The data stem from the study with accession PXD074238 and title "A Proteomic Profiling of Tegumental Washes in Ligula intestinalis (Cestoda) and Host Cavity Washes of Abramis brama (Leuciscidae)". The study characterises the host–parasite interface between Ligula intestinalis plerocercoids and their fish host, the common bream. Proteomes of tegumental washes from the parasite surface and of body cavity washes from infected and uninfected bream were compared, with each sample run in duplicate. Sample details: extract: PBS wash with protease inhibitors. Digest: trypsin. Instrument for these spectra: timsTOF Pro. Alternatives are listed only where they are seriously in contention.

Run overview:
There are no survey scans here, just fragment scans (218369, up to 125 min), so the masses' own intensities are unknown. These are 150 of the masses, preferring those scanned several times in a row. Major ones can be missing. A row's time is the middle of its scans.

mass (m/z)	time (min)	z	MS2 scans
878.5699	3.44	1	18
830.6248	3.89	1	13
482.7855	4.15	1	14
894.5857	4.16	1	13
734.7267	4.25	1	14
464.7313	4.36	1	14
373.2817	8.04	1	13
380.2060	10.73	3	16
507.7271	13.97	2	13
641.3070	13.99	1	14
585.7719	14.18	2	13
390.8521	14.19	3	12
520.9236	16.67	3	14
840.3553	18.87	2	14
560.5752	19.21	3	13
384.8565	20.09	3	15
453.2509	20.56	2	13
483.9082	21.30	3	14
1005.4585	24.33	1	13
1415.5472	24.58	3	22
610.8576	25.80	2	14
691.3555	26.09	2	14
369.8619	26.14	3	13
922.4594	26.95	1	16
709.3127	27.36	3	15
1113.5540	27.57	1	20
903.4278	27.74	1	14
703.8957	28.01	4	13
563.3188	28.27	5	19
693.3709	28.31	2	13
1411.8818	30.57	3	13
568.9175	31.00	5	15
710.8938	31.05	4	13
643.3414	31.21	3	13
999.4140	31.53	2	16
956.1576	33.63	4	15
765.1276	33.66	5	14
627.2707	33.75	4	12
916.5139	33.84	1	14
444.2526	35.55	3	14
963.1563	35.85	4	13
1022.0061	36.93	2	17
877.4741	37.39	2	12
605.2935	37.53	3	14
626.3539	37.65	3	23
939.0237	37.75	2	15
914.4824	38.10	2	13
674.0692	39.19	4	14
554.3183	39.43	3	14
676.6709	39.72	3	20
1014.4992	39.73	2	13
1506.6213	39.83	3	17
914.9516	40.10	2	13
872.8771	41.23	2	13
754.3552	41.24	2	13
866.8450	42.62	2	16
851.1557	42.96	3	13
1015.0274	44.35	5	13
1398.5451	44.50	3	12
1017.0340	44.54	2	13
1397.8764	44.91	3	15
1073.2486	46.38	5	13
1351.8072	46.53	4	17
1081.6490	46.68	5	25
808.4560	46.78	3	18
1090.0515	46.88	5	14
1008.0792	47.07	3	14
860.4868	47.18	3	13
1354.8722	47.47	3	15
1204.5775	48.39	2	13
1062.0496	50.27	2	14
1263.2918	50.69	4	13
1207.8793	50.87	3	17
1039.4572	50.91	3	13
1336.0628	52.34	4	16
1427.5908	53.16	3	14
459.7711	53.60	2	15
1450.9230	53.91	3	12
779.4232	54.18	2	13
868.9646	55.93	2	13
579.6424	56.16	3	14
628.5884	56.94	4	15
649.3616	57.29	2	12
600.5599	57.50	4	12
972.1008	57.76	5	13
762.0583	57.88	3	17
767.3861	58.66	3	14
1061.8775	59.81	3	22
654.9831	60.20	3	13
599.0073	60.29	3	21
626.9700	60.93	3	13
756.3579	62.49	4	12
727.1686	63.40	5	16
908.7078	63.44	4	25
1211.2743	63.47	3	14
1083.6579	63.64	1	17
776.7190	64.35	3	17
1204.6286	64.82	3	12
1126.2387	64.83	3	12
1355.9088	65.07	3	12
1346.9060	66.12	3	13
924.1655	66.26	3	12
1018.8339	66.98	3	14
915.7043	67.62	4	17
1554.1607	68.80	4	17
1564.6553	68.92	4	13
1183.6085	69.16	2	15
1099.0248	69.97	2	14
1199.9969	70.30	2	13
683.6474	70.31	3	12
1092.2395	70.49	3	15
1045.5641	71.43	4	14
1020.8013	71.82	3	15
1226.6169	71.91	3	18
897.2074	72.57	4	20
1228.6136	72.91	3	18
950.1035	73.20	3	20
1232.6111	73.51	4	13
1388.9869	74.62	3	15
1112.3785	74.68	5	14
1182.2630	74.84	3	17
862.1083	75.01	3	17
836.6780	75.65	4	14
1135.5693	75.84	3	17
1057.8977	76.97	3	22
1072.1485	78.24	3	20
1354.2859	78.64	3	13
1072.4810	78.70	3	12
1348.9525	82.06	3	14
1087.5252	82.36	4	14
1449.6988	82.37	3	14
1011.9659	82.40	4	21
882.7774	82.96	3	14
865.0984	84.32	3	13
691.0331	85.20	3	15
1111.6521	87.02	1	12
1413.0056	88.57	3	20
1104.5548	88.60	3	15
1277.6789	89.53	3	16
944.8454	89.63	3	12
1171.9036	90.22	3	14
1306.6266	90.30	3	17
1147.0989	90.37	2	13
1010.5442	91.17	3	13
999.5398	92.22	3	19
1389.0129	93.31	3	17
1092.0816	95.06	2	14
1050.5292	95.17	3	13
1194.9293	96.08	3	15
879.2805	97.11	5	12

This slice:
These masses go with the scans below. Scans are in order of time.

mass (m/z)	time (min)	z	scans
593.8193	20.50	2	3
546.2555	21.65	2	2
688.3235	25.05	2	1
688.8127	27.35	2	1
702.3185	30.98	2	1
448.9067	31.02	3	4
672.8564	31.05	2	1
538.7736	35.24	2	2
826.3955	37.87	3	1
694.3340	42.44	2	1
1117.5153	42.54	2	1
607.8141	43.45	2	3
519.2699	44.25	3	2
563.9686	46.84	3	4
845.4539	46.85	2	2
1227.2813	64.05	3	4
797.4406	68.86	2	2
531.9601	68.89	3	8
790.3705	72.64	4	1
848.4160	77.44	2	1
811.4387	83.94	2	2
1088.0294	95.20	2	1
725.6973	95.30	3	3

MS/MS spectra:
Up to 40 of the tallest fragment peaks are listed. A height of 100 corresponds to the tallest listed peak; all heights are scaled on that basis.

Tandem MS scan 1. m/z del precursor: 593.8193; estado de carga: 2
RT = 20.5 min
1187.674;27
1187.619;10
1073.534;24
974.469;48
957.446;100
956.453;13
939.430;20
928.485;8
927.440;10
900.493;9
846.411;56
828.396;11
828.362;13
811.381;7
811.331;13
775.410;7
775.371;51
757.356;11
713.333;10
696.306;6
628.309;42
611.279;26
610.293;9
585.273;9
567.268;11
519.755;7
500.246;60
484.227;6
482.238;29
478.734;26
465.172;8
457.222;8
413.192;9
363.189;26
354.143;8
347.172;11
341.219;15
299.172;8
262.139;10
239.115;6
Assignments: y2 +DK 262.139; y3 +T 363.189; y4 +H 500.246; y5 +Q 628.309; y6 +F 775.371; y7 +A 846.411; y8 +Q 974.469; y9 +V 1073.534; b3 +LVQ 341.219; y4-H2O 482.238; y5-H2O 610.293; y5-NH3 611.279; y6-H2O 757.356; y7-H2O 828.396; y8-H2O 956.453; y8-NH3 957.446; y8-H2O^2 478.734; internal HT 239.115; internal VQA 299.172; internal QAF 347.172; internal HTD 354.143; internal FQH 413.192; internal AFQH 484.227
Proposed sequence: LVQAFQHTDK [99%]

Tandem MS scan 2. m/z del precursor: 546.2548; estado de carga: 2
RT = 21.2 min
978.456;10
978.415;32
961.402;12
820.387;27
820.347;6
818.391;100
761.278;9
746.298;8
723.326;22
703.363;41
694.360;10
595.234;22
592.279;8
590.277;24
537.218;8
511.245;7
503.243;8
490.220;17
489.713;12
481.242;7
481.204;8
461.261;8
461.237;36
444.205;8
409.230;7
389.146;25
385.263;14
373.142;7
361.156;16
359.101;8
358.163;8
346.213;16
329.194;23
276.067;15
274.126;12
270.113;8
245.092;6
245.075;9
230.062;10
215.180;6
Assignments: y3 +QAK 346.213; y4 +D 461.237; y5 +E 590.277; y6 +L 703.363; y7 +D 818.391; y8 +C(cam) 978.415; y8^2 489.713; b2 +LC(cam) 274.126; b3 +D 389.146; b6 +LED 746.298; y4-NH3 444.205; y8-NH3 961.402; y8-NH3^2 481.204; a3 361.156; internal ED 245.075; internal C(cam)D 276.067; internal DLE 358.163
Proposed sequence: LC(cam)DLEDQAK [99%]

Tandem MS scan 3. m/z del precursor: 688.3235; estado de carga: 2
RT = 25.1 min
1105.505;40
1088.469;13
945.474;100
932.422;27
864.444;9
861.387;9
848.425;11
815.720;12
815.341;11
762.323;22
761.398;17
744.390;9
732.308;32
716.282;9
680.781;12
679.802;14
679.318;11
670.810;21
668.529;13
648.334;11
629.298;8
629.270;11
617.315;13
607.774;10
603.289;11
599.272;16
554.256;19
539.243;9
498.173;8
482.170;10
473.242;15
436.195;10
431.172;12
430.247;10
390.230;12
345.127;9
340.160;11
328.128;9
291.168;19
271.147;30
Assignments: y3 +GSK 291.168; y4 +V 390.230; y7 +HFS 761.398; y8 +S 848.425; y9 +P 945.474; y9^2 473.242; y10 +C(cam) 1105.505; b4 431.172; y10-NH3 1088.469; precursor-H2O^2 679.318; precursor-NH3^2 679.802
Proposed sequence: NGVC(cam)PSHFSVGSK [99%]

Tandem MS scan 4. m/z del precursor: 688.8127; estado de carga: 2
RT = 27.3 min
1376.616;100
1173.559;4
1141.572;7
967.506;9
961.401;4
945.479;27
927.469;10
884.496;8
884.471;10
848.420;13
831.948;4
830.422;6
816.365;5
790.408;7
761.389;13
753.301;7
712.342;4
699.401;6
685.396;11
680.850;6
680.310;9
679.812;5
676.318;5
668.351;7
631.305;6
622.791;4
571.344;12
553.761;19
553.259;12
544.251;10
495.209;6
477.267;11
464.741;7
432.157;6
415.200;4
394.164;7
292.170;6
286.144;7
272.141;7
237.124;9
Relative to scan 3, the neutral mass is about 0.98 Da heavier. The peaks in common include scan 3's y7, y8 and y9. Moved by the same mass: scan 3's b4 to 432.157.
Assignments: y5 477.267; y7 +HF 761.389; y8 +S 848.420; y9 +P 945.479; y10^2 +C(cam) 553.259; y12^2 +GV 631.305; b4 432.157; b7 +PSH 753.301; y8-H2O 830.422; y9-H2O 927.469; y10-H2O^2 544.251; y12-NH3^2 622.791; precursor-H2O^2 679.812; precursor-NH3^2 680.310
Proposed sequence: N(deam)GVC(cam)PSHFSVGSK [99%]

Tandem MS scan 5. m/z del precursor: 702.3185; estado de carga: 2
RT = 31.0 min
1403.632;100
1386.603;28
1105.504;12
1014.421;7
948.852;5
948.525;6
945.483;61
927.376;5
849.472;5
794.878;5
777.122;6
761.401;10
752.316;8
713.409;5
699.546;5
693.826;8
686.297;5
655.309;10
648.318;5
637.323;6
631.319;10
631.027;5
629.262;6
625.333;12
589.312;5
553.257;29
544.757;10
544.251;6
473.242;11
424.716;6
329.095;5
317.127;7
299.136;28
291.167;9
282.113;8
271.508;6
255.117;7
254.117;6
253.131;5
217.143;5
Relative to scan 3, this peptide measures about 27.99 Da heavier. Shared peaks include that scan's y3, y7, y9, y9^2 and y10.
Assignments: y3 +GSK 291.167; y7 761.401; y8^2 +S 424.716; y9 +P 945.483; y9^2 473.242; y10 +C(cam) 1105.504; y10^2 553.257; b3 +(fo)-NGV 299.136; b8 927.376; b9 +S 1014.421; b12^2 +VGS 629.262; y10-H2O^2 544.251; b3-NH3 282.113; precursor 1403.632; internal GVC(cam) 317.127
Proposed sequence: (fo)-NGVC(cam)PSHFSVGSK [75%]

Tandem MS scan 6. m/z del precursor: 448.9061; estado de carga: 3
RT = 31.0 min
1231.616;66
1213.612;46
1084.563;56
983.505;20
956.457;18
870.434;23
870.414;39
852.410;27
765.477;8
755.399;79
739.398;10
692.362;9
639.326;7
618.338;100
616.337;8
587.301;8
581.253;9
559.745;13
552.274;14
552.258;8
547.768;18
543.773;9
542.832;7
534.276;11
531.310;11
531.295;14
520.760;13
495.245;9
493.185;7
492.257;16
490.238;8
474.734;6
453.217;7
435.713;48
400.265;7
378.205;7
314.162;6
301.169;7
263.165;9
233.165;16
Assignments: y3 +RPK 400.265; y4 +M 531.310; y5 +S 618.338; y6 +H 755.399; y6^2 378.205; y7 +D 870.434; y7^2 435.713; y8 +L 983.505; y8^2 492.257; y9 +T 1084.563; y10 +F 1231.616; y7-H2O 852.410; y9-NH3^2 534.276; y10-H2O 1213.612; a2 233.165
Proposed sequence: IFTLDHSMRPK [99%]

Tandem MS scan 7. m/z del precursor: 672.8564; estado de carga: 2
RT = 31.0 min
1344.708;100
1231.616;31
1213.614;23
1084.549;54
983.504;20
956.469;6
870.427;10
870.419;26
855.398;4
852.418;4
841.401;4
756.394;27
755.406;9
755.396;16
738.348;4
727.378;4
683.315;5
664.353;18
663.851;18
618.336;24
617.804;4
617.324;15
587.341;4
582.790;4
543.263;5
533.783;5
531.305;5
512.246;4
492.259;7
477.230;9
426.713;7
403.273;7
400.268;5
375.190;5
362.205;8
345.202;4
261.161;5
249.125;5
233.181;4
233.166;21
The same neutral mass as scan 6, in a different charge state and at about the same time. The peaks in common include that scan's y4, y5, y6, y7, y8, y8^2, y9 and y10.
Assignments: y3 +RPK 400.268; y4 +M 531.305; y5 +S 618.336; y6 +H 755.396; y7 +D 870.427; y8 +L 983.504; y8^2 492.259; y9 +T 1084.549; y10 +F 1231.616; b2 +IF 261.161; b3 +T 362.205; b6 +LDH 727.378; y7-H2O 852.418; y7-H2O^2 426.713; y9-H2O^2 533.783; y10-H2O 1213.614; a2 233.166; precursor-H2O^2 663.851; precursor-NH3^2 664.353; precursor 1344.708; internal FTLD 477.230
Proposed sequence: IFTLDHSMRPK [99%]

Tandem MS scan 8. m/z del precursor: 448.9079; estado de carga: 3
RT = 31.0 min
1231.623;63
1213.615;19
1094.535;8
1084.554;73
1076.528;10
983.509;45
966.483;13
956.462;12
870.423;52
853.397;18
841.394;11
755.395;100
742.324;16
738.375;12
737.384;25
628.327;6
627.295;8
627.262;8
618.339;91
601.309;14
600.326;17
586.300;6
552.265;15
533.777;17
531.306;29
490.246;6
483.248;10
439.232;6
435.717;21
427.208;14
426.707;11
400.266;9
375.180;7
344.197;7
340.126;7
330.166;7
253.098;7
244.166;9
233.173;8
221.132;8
Same neutral mass as scan 7, at another charge and at about the same time. The peaks in common include scan 7's y3, y4, y5, y6, y7, y8, y9 and y10.
Assignments: y2 +PK 244.166; y3 +R 400.266; y4 +M 531.306; y5 +S 618.339; y6 +H 755.395; y7 +D 870.423; y7^2 435.717; y8 +L 983.509; y9 +T 1084.554; y10 +F 1231.623; y5-H2O 600.326; y5-NH3 601.309; y6-H2O 737.384; y6-NH3 738.375; y7-NH3 853.397; y7-H2O^2 426.707; y8-NH3 966.483; y8-H2O^2 483.248; y9-H2O^2 533.777; y10-H2O 1213.615; b3-H2O 344.197; internal TLD 330.166; internal DHS 340.126; internal SMR 375.180
Proposed sequence: IFTLDHSMRPK [99%]

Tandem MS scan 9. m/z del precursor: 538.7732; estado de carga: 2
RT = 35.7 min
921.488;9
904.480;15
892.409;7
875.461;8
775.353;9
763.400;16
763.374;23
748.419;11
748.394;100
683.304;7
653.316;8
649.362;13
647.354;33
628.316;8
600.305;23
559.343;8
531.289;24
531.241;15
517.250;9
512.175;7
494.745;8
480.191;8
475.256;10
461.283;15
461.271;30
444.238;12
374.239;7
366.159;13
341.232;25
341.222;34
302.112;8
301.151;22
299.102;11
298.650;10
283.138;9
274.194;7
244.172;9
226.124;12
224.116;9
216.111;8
Assignments: no ion series assigned
Proposed sequence: none found

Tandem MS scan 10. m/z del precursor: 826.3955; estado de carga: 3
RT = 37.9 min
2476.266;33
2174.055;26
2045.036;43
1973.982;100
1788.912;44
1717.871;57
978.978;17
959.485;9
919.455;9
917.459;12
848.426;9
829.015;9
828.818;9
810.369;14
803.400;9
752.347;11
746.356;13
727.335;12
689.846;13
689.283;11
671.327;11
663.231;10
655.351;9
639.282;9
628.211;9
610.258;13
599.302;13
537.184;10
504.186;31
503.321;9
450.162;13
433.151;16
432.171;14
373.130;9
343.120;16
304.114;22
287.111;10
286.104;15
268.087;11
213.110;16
Assignments: y4 503.321; y7 +SEE 848.426; y8 +A 919.455; y13^2 746.356; y15 +LL 1717.871; y16 +A 1788.912; y18 +GQ 1973.982; y19 +A 2045.036; y20 +E 2174.055; b3 +STD 304.114; b4 +E 433.151; b5 +A 504.186; b7 +GQ 689.283; y18-NH3^2 978.978; b3-H2O 286.104
Proposed sequence: STDEAGQALLNTGHYASEEVKEK [90%]

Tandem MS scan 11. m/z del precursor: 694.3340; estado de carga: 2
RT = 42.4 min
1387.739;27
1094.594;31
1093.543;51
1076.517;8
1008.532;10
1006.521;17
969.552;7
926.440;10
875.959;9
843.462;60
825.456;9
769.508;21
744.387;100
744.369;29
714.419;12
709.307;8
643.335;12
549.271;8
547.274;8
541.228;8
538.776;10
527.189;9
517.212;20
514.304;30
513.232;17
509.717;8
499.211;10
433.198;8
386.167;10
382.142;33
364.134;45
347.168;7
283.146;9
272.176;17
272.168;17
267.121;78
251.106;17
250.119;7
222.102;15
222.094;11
Assignments: y2 +PR 272.168; y4 +EL 514.304; y5 +E 643.335; y6 +T 744.387; y7 +V 843.462; y8 +Y 1006.521; y9 +S 1093.543; y9^2 547.274; b3 +MYS 382.142; y7-H2O 825.456; y9-NH3 1076.517; y9-NH3^2 538.776; b3-H2O 364.134; b4-H2O 527.189; a2 267.121; internal YSYV 513.232
Proposed sequence: MYSYVTEELPR [99%]

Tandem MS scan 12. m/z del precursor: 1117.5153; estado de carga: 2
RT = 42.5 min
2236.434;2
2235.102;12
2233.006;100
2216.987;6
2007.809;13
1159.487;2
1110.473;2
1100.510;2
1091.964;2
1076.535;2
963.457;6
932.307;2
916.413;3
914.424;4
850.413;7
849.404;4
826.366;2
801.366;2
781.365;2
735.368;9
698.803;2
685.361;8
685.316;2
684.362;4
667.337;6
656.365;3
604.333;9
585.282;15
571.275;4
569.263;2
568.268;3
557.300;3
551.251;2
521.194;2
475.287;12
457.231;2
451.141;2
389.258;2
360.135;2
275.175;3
Assignments: y2 +QK 275.175; y4 +SI 475.287; y5 +E 604.333; y6 +M 735.368; y7 +N 849.404; y8 +N 963.457; y9 +I 1076.535; y17 2007.809; b5 585.282; b6 +V 684.362; b8 +DD 914.424; b5-NH3 568.268; b6-NH3 667.337; b7-H2O 781.365; a6 656.365; internal NNM 360.135
Proposed sequence: LIN(deam)NEVDDEDINNMESIQK [70%]; alternatively LINN(deam)EVDDEDINNMESIQK [25%]
Localization is not certain.

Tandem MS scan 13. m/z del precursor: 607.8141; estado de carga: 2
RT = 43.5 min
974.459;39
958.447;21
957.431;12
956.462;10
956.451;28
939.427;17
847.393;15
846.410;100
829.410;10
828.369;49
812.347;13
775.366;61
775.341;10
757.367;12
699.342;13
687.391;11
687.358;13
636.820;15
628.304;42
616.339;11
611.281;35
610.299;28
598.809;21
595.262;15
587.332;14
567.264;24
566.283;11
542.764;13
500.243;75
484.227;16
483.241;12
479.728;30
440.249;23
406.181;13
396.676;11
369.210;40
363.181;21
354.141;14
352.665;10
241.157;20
Relative to scan 1, this peptide measures about 27.99 Da heavier. The peaks in common include that scan's y3, y4, y5, y6, y7 and y8. Moved by the same mass: that scan's b3 to 369.210.
Assignments: y3 +TDK 363.181; y4 +H 500.243; y5 +Q 628.304; y6 +F 775.366; y7 +A 846.410; y8 +Q 974.459; b2 +(fo)-LV 241.157; b3 +Q 369.210; b4 +A 440.249; y5-H2O 610.299; y5-NH3 611.281; y6-H2O 757.367; y8-H2O 956.462; y8-NH3 957.431; precursor-H2O^2 598.809; internal HTD 354.141; internal AFQH 484.227
Proposed sequence: (fo)-LVQAFQHTDK [85%]

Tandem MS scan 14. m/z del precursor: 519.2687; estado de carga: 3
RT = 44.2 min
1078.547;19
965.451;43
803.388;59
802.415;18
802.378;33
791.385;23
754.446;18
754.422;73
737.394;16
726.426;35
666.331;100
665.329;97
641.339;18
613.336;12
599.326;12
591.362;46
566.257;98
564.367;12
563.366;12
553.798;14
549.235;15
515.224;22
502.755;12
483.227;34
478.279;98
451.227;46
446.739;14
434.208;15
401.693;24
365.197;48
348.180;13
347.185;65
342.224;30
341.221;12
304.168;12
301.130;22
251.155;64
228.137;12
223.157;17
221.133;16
Assignments: no ion series assigned
Proposed sequence: unassigned

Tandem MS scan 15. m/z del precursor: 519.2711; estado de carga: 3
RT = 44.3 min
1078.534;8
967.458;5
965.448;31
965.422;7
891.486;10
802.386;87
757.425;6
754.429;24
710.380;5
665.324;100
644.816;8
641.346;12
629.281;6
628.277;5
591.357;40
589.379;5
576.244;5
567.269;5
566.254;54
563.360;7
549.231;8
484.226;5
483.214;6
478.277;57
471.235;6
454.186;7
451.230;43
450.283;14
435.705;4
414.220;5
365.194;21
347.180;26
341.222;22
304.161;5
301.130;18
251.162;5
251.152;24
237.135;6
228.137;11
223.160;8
Assignments: no ion series assigned
Proposed sequence: unknown

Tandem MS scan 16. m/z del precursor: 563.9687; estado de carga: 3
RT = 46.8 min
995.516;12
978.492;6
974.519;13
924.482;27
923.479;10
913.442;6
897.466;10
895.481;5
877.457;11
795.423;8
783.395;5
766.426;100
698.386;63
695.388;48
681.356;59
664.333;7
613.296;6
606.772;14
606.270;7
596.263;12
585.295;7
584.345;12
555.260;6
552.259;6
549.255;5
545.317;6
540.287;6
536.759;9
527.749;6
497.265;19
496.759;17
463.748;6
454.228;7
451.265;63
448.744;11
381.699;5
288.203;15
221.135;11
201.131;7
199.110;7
Assignments: y2 +LR 288.203; y3 +Y 451.265; y5 +MI 695.388; y6 +A 766.426; y7 +E 895.481; y8^2 +P 496.759; b5 584.345; b6 +N 698.386; b7 +P 795.423; b8 +E 924.482; b9 +A 995.516; y7-H2O 877.457; y8-H2O 974.519; b6-NH3 681.356; b8-NH3^2 454.228; b9-NH3 978.492; b10-NH3^2 555.260; y8^2+i 497.265
Proposed sequence: LKVQDNPEAMIYLR [99%]

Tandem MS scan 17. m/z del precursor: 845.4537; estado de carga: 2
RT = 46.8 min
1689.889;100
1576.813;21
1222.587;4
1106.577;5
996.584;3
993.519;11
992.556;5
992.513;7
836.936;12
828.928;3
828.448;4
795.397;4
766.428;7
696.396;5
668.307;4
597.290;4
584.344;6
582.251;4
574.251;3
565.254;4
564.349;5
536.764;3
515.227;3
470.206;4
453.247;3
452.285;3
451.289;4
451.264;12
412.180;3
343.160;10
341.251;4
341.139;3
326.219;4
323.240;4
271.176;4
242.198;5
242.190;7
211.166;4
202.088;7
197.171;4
Same neutral mass as scan 16, at another charge and at about the same time. The peaks in common include that scan's b5, y3 and y6.
Assignments: y3 +YLR 451.264; y4 +I 564.349; y6 +AM 766.428; y8 +PE 992.513; y9 +N 1106.577; y13 1576.813; b2 +LK 242.190; b3 +V 341.251; b5 +QD 584.344; y2-NH3 271.176; b3-H2O 323.240; b4-NH3 452.285; precursor-NH3^2 836.936; precursor 1689.889; internal VQD 343.160; internal NPEA 412.180
Proposed sequence: LKVQDNPEAMIYLR [99%]

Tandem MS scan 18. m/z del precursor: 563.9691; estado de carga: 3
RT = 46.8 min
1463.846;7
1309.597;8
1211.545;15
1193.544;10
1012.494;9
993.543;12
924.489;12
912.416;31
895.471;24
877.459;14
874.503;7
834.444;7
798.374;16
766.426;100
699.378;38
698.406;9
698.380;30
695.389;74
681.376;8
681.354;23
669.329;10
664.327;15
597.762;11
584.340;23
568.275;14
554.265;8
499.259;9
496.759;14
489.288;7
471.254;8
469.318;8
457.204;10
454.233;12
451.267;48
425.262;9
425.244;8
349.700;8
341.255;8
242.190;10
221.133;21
The same precursor as scan 16 and at about the same time. The peaks in common include scan 16's b5, b6, b8, y3, y5, y6, y7 and y8^2.
Assignments: y3 +YLR 451.267; y5 +MI 695.389; y6 +A 766.426; y7 +E 895.471; y8^2 +P 496.759; b2 +LK 242.190; b3 +V 341.255; b4 +Q 469.318; b5 +D 584.340; b6 +N 698.380; b6^2 349.700; b8 +PE 924.489; y7-H2O 877.459; b6-NH3 681.354; b8-NH3^2 454.233; internal VQDN 457.204; internal KVQD 471.254
Proposed sequence: LKVQDNPEAMIYLR [99%]

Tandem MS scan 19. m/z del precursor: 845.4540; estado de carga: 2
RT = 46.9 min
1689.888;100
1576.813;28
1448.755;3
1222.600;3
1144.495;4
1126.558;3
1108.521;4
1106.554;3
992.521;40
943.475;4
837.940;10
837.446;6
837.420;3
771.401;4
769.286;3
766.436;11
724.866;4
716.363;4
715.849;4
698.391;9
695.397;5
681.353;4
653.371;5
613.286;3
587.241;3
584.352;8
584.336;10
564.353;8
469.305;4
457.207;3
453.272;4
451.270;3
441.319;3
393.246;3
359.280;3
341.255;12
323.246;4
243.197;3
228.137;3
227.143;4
Same precursor as scan 17 and at about the same time. Shared peaks include that scan's b3, b5, y3, y4, y6, y8, y9 and y13.
Assignments: y3 +YLR 451.270; y4 +I 564.353; y5 +M 695.397; y6 +A 766.436; y8 +PE 992.521; y9 +N 1106.554; y12^2 +VQD 724.866; y13 +K 1576.813; b3 +LKV 341.255; b4 +Q 469.305; b5 +D 584.336; b6 +N 698.391; b10 1126.558; y12-H2O^2 715.849; y12-NH3^2 716.363; b3-H2O 323.246; b6-NH3 681.353; b11-NH3 1222.600; a4 441.319; internal VQ 228.137; internal VQDN 457.207
Proposed sequence: LKVQDNPEAMIYLR [99%]

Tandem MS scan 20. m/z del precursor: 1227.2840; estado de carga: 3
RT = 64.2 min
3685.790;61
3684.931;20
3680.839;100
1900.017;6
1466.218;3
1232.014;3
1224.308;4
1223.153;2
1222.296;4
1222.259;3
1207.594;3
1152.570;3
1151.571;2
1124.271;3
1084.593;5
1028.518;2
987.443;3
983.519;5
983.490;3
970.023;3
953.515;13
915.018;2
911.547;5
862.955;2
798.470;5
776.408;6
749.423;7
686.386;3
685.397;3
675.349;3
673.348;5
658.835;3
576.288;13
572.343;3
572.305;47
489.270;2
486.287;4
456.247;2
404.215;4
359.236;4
Assignments: y4 404.215; y6 +PA 572.305; y7 +I 685.397; y8 +L 798.470; y9 +I 911.547; y27^2 1466.218; b7 749.423; b9 +GF 953.515
Proposed sequence: LQHGTIVGFPNSQPYEGNILEAQC(cam)DILIPAAGEK [60%]

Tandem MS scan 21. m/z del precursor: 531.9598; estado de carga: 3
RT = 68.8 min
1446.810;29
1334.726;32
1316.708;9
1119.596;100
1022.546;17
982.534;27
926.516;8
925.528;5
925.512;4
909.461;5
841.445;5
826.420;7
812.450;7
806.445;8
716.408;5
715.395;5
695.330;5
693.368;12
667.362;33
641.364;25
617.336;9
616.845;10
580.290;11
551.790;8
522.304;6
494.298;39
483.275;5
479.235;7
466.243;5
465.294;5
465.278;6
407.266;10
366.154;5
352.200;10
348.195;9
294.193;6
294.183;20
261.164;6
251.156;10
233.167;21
Assignments: y2 +FK 294.183; y3 +L 407.266; y4 +S 494.298; y5 +F 641.364; y8 +GNL 925.512; y9 +G 982.534; y10 +H 1119.596; y11^2 +L 616.845; y12^2 +T 667.362; y13 +L 1446.810; b2 +FL 261.164; y10-NH3^2 551.790; y12-NH3 1316.708; b13-H2O^2 715.395; a2 233.167; internal TLH 352.200; internal HGGN 366.154
Proposed sequence: FLTLHGGNLFSLFK [99%]

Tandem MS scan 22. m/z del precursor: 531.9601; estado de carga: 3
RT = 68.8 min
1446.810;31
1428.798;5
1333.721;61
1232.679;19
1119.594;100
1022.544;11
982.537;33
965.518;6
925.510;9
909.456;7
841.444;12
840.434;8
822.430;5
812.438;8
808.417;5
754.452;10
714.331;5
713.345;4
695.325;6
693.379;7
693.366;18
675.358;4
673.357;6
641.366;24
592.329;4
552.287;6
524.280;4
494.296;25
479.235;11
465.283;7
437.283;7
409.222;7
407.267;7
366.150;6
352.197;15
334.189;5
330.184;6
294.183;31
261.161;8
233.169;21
The same precursor as scan 21 and at about the same time. The peaks in common include that scan's y2, y3, y4, y5, y8, y9, y10 and y13.
Assignments: y2 +FK 294.183; y3 +L 407.267; y4 +S 494.296; y5 +F 641.366; y6 +L 754.452; y8 +GN 925.510; y9 +G 982.537; y10 +H 1119.594; y11 +L 1232.679; y12 +T 1333.721; y13 +L 1446.810; b2 +FL 261.161; b8 840.434; y9-NH3 965.518; y13-H2O 1428.798; b8-H2O 822.430; a2 233.169; a8 812.438; internal TLH-H2O 334.189; internal TLH 352.197; internal HGGN 366.150; internal TLHG 409.222; internal LTLH 465.283
Proposed sequence: FLTLHGGNLFSLFK [99%]

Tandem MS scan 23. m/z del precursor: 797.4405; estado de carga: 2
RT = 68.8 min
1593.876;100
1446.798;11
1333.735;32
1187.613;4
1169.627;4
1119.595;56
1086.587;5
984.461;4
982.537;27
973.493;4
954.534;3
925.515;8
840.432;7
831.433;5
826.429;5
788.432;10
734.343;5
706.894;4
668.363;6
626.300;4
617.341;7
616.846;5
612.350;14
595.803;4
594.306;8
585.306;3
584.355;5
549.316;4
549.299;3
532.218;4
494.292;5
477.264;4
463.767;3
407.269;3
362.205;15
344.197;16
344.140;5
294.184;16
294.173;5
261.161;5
The same neutral mass as scan 22, at another charge and at about the same time. Recurring here: that scan's y2, y3, y4, y8, y9, y10, y12 and y13.
Assignments: y2 +FK 294.184; y3 +L 407.269; y4 +S 494.292; y8 925.515; y9 +G 982.537; y10 +H 1119.595; y11^2 +L 616.846; y12 +T 1333.735; y13 +L 1446.798; b2 +FL 261.161; b3 +T 362.205; b5 +LH 612.350; b8 +GGN 840.432; b9^2 +L 477.264; b11 +FS 1187.613; b11^2 594.306; b3-H2O 344.197; b11-H2O 1169.627; b11-H2O^2 585.306; a5 584.355; precursor-H2O^2 788.432; precursor 1593.876
Proposed sequence: FLTLHGGNLFSLFK [99%]

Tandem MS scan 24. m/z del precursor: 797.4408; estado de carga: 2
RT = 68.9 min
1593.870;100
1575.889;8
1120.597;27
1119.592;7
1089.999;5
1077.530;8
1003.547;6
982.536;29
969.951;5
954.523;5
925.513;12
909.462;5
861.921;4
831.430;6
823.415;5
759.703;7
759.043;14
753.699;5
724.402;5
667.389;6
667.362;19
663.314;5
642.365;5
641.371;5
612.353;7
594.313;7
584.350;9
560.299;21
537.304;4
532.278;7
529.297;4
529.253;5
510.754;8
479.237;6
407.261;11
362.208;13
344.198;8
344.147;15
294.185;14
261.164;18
The same precursor as scan 23 and at about the same time. The peaks in common include scan 23's b3, b5, b11^2, y2, y3, y8, y9 and y10.
Assignments: y2 +FK 294.185; y3 +L 407.261; y5 +FS 641.371; y8 +GNL 925.513; y9 +G 982.536; y10 +H 1119.592; y10^2 560.299; y12^2 +TL 667.362; b2 +FL 261.164; b3 +T 362.208; b5 +LH 612.353; b11^2 594.313; b13^2 +LF 724.402; b3-H2O 344.198; b8-NH3 823.415; precursor 1593.870
Proposed sequence: FLTLHGGNLFSLFK [99%]

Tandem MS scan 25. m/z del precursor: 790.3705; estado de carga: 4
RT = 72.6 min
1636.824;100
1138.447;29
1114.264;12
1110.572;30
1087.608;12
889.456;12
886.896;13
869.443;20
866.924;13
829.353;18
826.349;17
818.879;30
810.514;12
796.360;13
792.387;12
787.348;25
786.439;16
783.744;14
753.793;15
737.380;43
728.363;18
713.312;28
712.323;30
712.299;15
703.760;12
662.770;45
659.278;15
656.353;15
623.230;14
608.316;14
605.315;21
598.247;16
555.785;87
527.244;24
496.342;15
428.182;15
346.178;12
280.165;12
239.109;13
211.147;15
Assignments: y6 787.348; y9 +PLI 1110.572; y9^2 555.785; y10^2 +V 605.315; y12^2 +YT 737.380; y13 +Y 1636.824; b10^2 598.247; b11^2 +E 662.770; b12^2 +V 712.299; y12-H2O^2 728.363; b3-H2O 239.109; internal YYT 428.182
Proposed sequence: NAAWQHEGWDEVVYYTVPLIQHMESR [90%]

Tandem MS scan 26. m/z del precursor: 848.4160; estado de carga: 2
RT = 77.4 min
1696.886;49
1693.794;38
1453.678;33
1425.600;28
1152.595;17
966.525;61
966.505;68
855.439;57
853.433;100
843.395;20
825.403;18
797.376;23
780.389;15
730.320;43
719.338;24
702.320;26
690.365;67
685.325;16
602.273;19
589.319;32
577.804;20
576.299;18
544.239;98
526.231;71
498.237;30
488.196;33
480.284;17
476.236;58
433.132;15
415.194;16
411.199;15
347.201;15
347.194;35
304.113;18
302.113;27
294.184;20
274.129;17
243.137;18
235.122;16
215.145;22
Assignments: no ion series assigned
Proposed sequence: no confident match

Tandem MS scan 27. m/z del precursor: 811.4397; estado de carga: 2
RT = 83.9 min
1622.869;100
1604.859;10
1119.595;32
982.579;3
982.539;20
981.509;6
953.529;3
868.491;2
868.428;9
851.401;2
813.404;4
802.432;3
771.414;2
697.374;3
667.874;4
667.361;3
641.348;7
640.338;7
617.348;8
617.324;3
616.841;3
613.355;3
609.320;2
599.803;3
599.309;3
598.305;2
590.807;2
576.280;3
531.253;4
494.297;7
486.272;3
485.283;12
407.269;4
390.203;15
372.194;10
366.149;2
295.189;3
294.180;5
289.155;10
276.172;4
Against scan 24, this peptide measures about 28.00 Da heavier. Recurring here: that scan's y2, y3, y9, y10 and y12^2. Shifted by that mass: scan 24's b2 to 289.155, b3 to 390.203, b5 to 640.338.
Assignments: y2 +FK 294.180; y3 +L 407.269; y4 +S 494.297; y7 +NLF 868.491; y9 +GG 982.539; y10 +H 1119.595; y11^2 +L 616.841; y12^2 +T 667.361; b2 +(fo)-FL 289.155; b3 +T 390.203; b5 +LH 640.338; b6 +G 697.374; b8 +GN 868.428; b9 +L 981.509; y2-H2O 276.172; b3-H2O 372.194; b4-H2O 485.283; b8-NH3 851.401; b11-H2O^2 599.309; b11-NH3^2 599.803; precursor-H2O^2 802.432; internal HGGN 366.149
Proposed sequence: (fo)-FLTLHGGNLFSLFK [85%]

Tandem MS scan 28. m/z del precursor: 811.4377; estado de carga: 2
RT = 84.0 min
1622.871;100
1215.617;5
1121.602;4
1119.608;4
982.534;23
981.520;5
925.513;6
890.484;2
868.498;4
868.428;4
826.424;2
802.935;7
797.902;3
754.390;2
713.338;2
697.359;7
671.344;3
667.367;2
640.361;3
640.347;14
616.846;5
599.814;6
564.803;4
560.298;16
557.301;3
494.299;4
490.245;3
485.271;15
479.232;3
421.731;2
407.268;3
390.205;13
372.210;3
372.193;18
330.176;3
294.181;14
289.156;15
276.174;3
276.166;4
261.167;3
Same precursor as scan 27 and at about the same time. Shared peaks include that scan's y2, y3, y4, y7, y9, y10, y11^2 and y12^2.
Assignments: y2 +FK 294.181; y3 +L 407.268; y4 +S 494.299; y7 +NLF 868.498; y8 +G 925.513; y9 +G 982.534; y10 +H 1119.608; y10^2 560.298; y11^2 +L 616.846; y12^2 +T 667.367; b2 +(fo)-FL 289.156; b3 +T 390.205; b5 +LH 640.347; b6 +G 697.359; b7 +G 754.390; b8 +N 868.428; b9 +L 981.520; b10^2 +F 564.803; b11 +S 1215.617; b3-H2O 372.193; b4-H2O 485.271; precursor-NH3^2 802.935
Proposed sequence: (fo)-FLTLHGGNLFSLFK [85%]

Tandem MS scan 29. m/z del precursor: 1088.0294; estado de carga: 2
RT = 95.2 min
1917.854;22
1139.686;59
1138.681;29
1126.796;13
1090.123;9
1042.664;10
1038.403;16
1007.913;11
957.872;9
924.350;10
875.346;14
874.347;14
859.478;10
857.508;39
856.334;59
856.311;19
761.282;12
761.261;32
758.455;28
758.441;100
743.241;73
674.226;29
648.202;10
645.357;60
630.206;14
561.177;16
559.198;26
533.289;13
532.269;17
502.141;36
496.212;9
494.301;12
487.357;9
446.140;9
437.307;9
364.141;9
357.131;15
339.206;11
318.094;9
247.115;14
Assignments: y4 532.269; y5 +I 645.357; y6 +L 758.441; y7 +V 857.508; y10 +PIA 1138.681; b6 559.198; b7 +D 674.226; b8 +S 761.261; b9 +L 874.347; b8-H2O 743.241; b9-H2O 856.334; internal DSD 318.094; b9+i 875.346
Proposed sequence: (ac)-AGADSDDSLYPIAVLIDELR [90%]

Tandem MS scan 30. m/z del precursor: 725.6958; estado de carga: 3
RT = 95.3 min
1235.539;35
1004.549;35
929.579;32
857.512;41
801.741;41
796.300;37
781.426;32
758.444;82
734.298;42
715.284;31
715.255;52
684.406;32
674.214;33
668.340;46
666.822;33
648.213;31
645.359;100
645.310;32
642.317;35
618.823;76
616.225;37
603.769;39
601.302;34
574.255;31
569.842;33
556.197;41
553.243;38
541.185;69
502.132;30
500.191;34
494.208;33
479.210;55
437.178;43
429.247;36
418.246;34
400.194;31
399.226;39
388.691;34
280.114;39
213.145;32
The same neutral mass as scan 29, in a different charge state and at about the same time. Recurring here: scan 29's y5, y6 and y7.
Assignments: y5 645.359; y6 +L 758.444; y7 +V 857.512; y10^2 +PIA 569.842; b6-H2O 541.185
Proposed sequence: (ac)-AGADSDDSLYPIAVLIDELR [90%]

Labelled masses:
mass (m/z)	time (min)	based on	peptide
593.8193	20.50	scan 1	LVQAFQHTDK
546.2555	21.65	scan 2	LC(cam)DLEDQAK
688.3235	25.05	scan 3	NGVC(cam)PSHFSVGSK
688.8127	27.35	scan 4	N(deam)GVC(cam)PSHFSVGSK
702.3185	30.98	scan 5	(fo)-NGVC(cam)PSHFSVGSK (uncertain)
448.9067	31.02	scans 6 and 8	IFTLDHSMRPK
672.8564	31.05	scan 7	IFTLDHSMRPK
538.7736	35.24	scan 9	no label
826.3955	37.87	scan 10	STDEAGQALLNTGHYASEEVKEK
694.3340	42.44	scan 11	MYSYVTEELPR
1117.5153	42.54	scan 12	LIN(deam)NEVDDEDINNMESIQK (site uncertain)
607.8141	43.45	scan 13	(fo)-LVQAFQHTDK
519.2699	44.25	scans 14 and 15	no label
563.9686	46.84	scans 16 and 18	LKVQDNPEAMIYLR
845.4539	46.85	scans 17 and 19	LKVQDNPEAMIYLR
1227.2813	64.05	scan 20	LQHGTIVGFPNSQPYEGNILEAQC(cam)DILIPAAGEK (uncertain)
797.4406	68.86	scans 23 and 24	FLTLHGGNLFSLFK
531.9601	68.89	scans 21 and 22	FLTLHGGNLFSLFK
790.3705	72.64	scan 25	NAAWQHEGWDEVVYYTVPLIQHMESR
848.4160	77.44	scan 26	no label
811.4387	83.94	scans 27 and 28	(fo)-FLTLHGGNLFSLFK
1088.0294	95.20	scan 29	(ac)-AGADSDDSLYPIAVLIDELR
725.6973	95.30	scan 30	(ac)-AGADSDDSLYPIAVLIDELR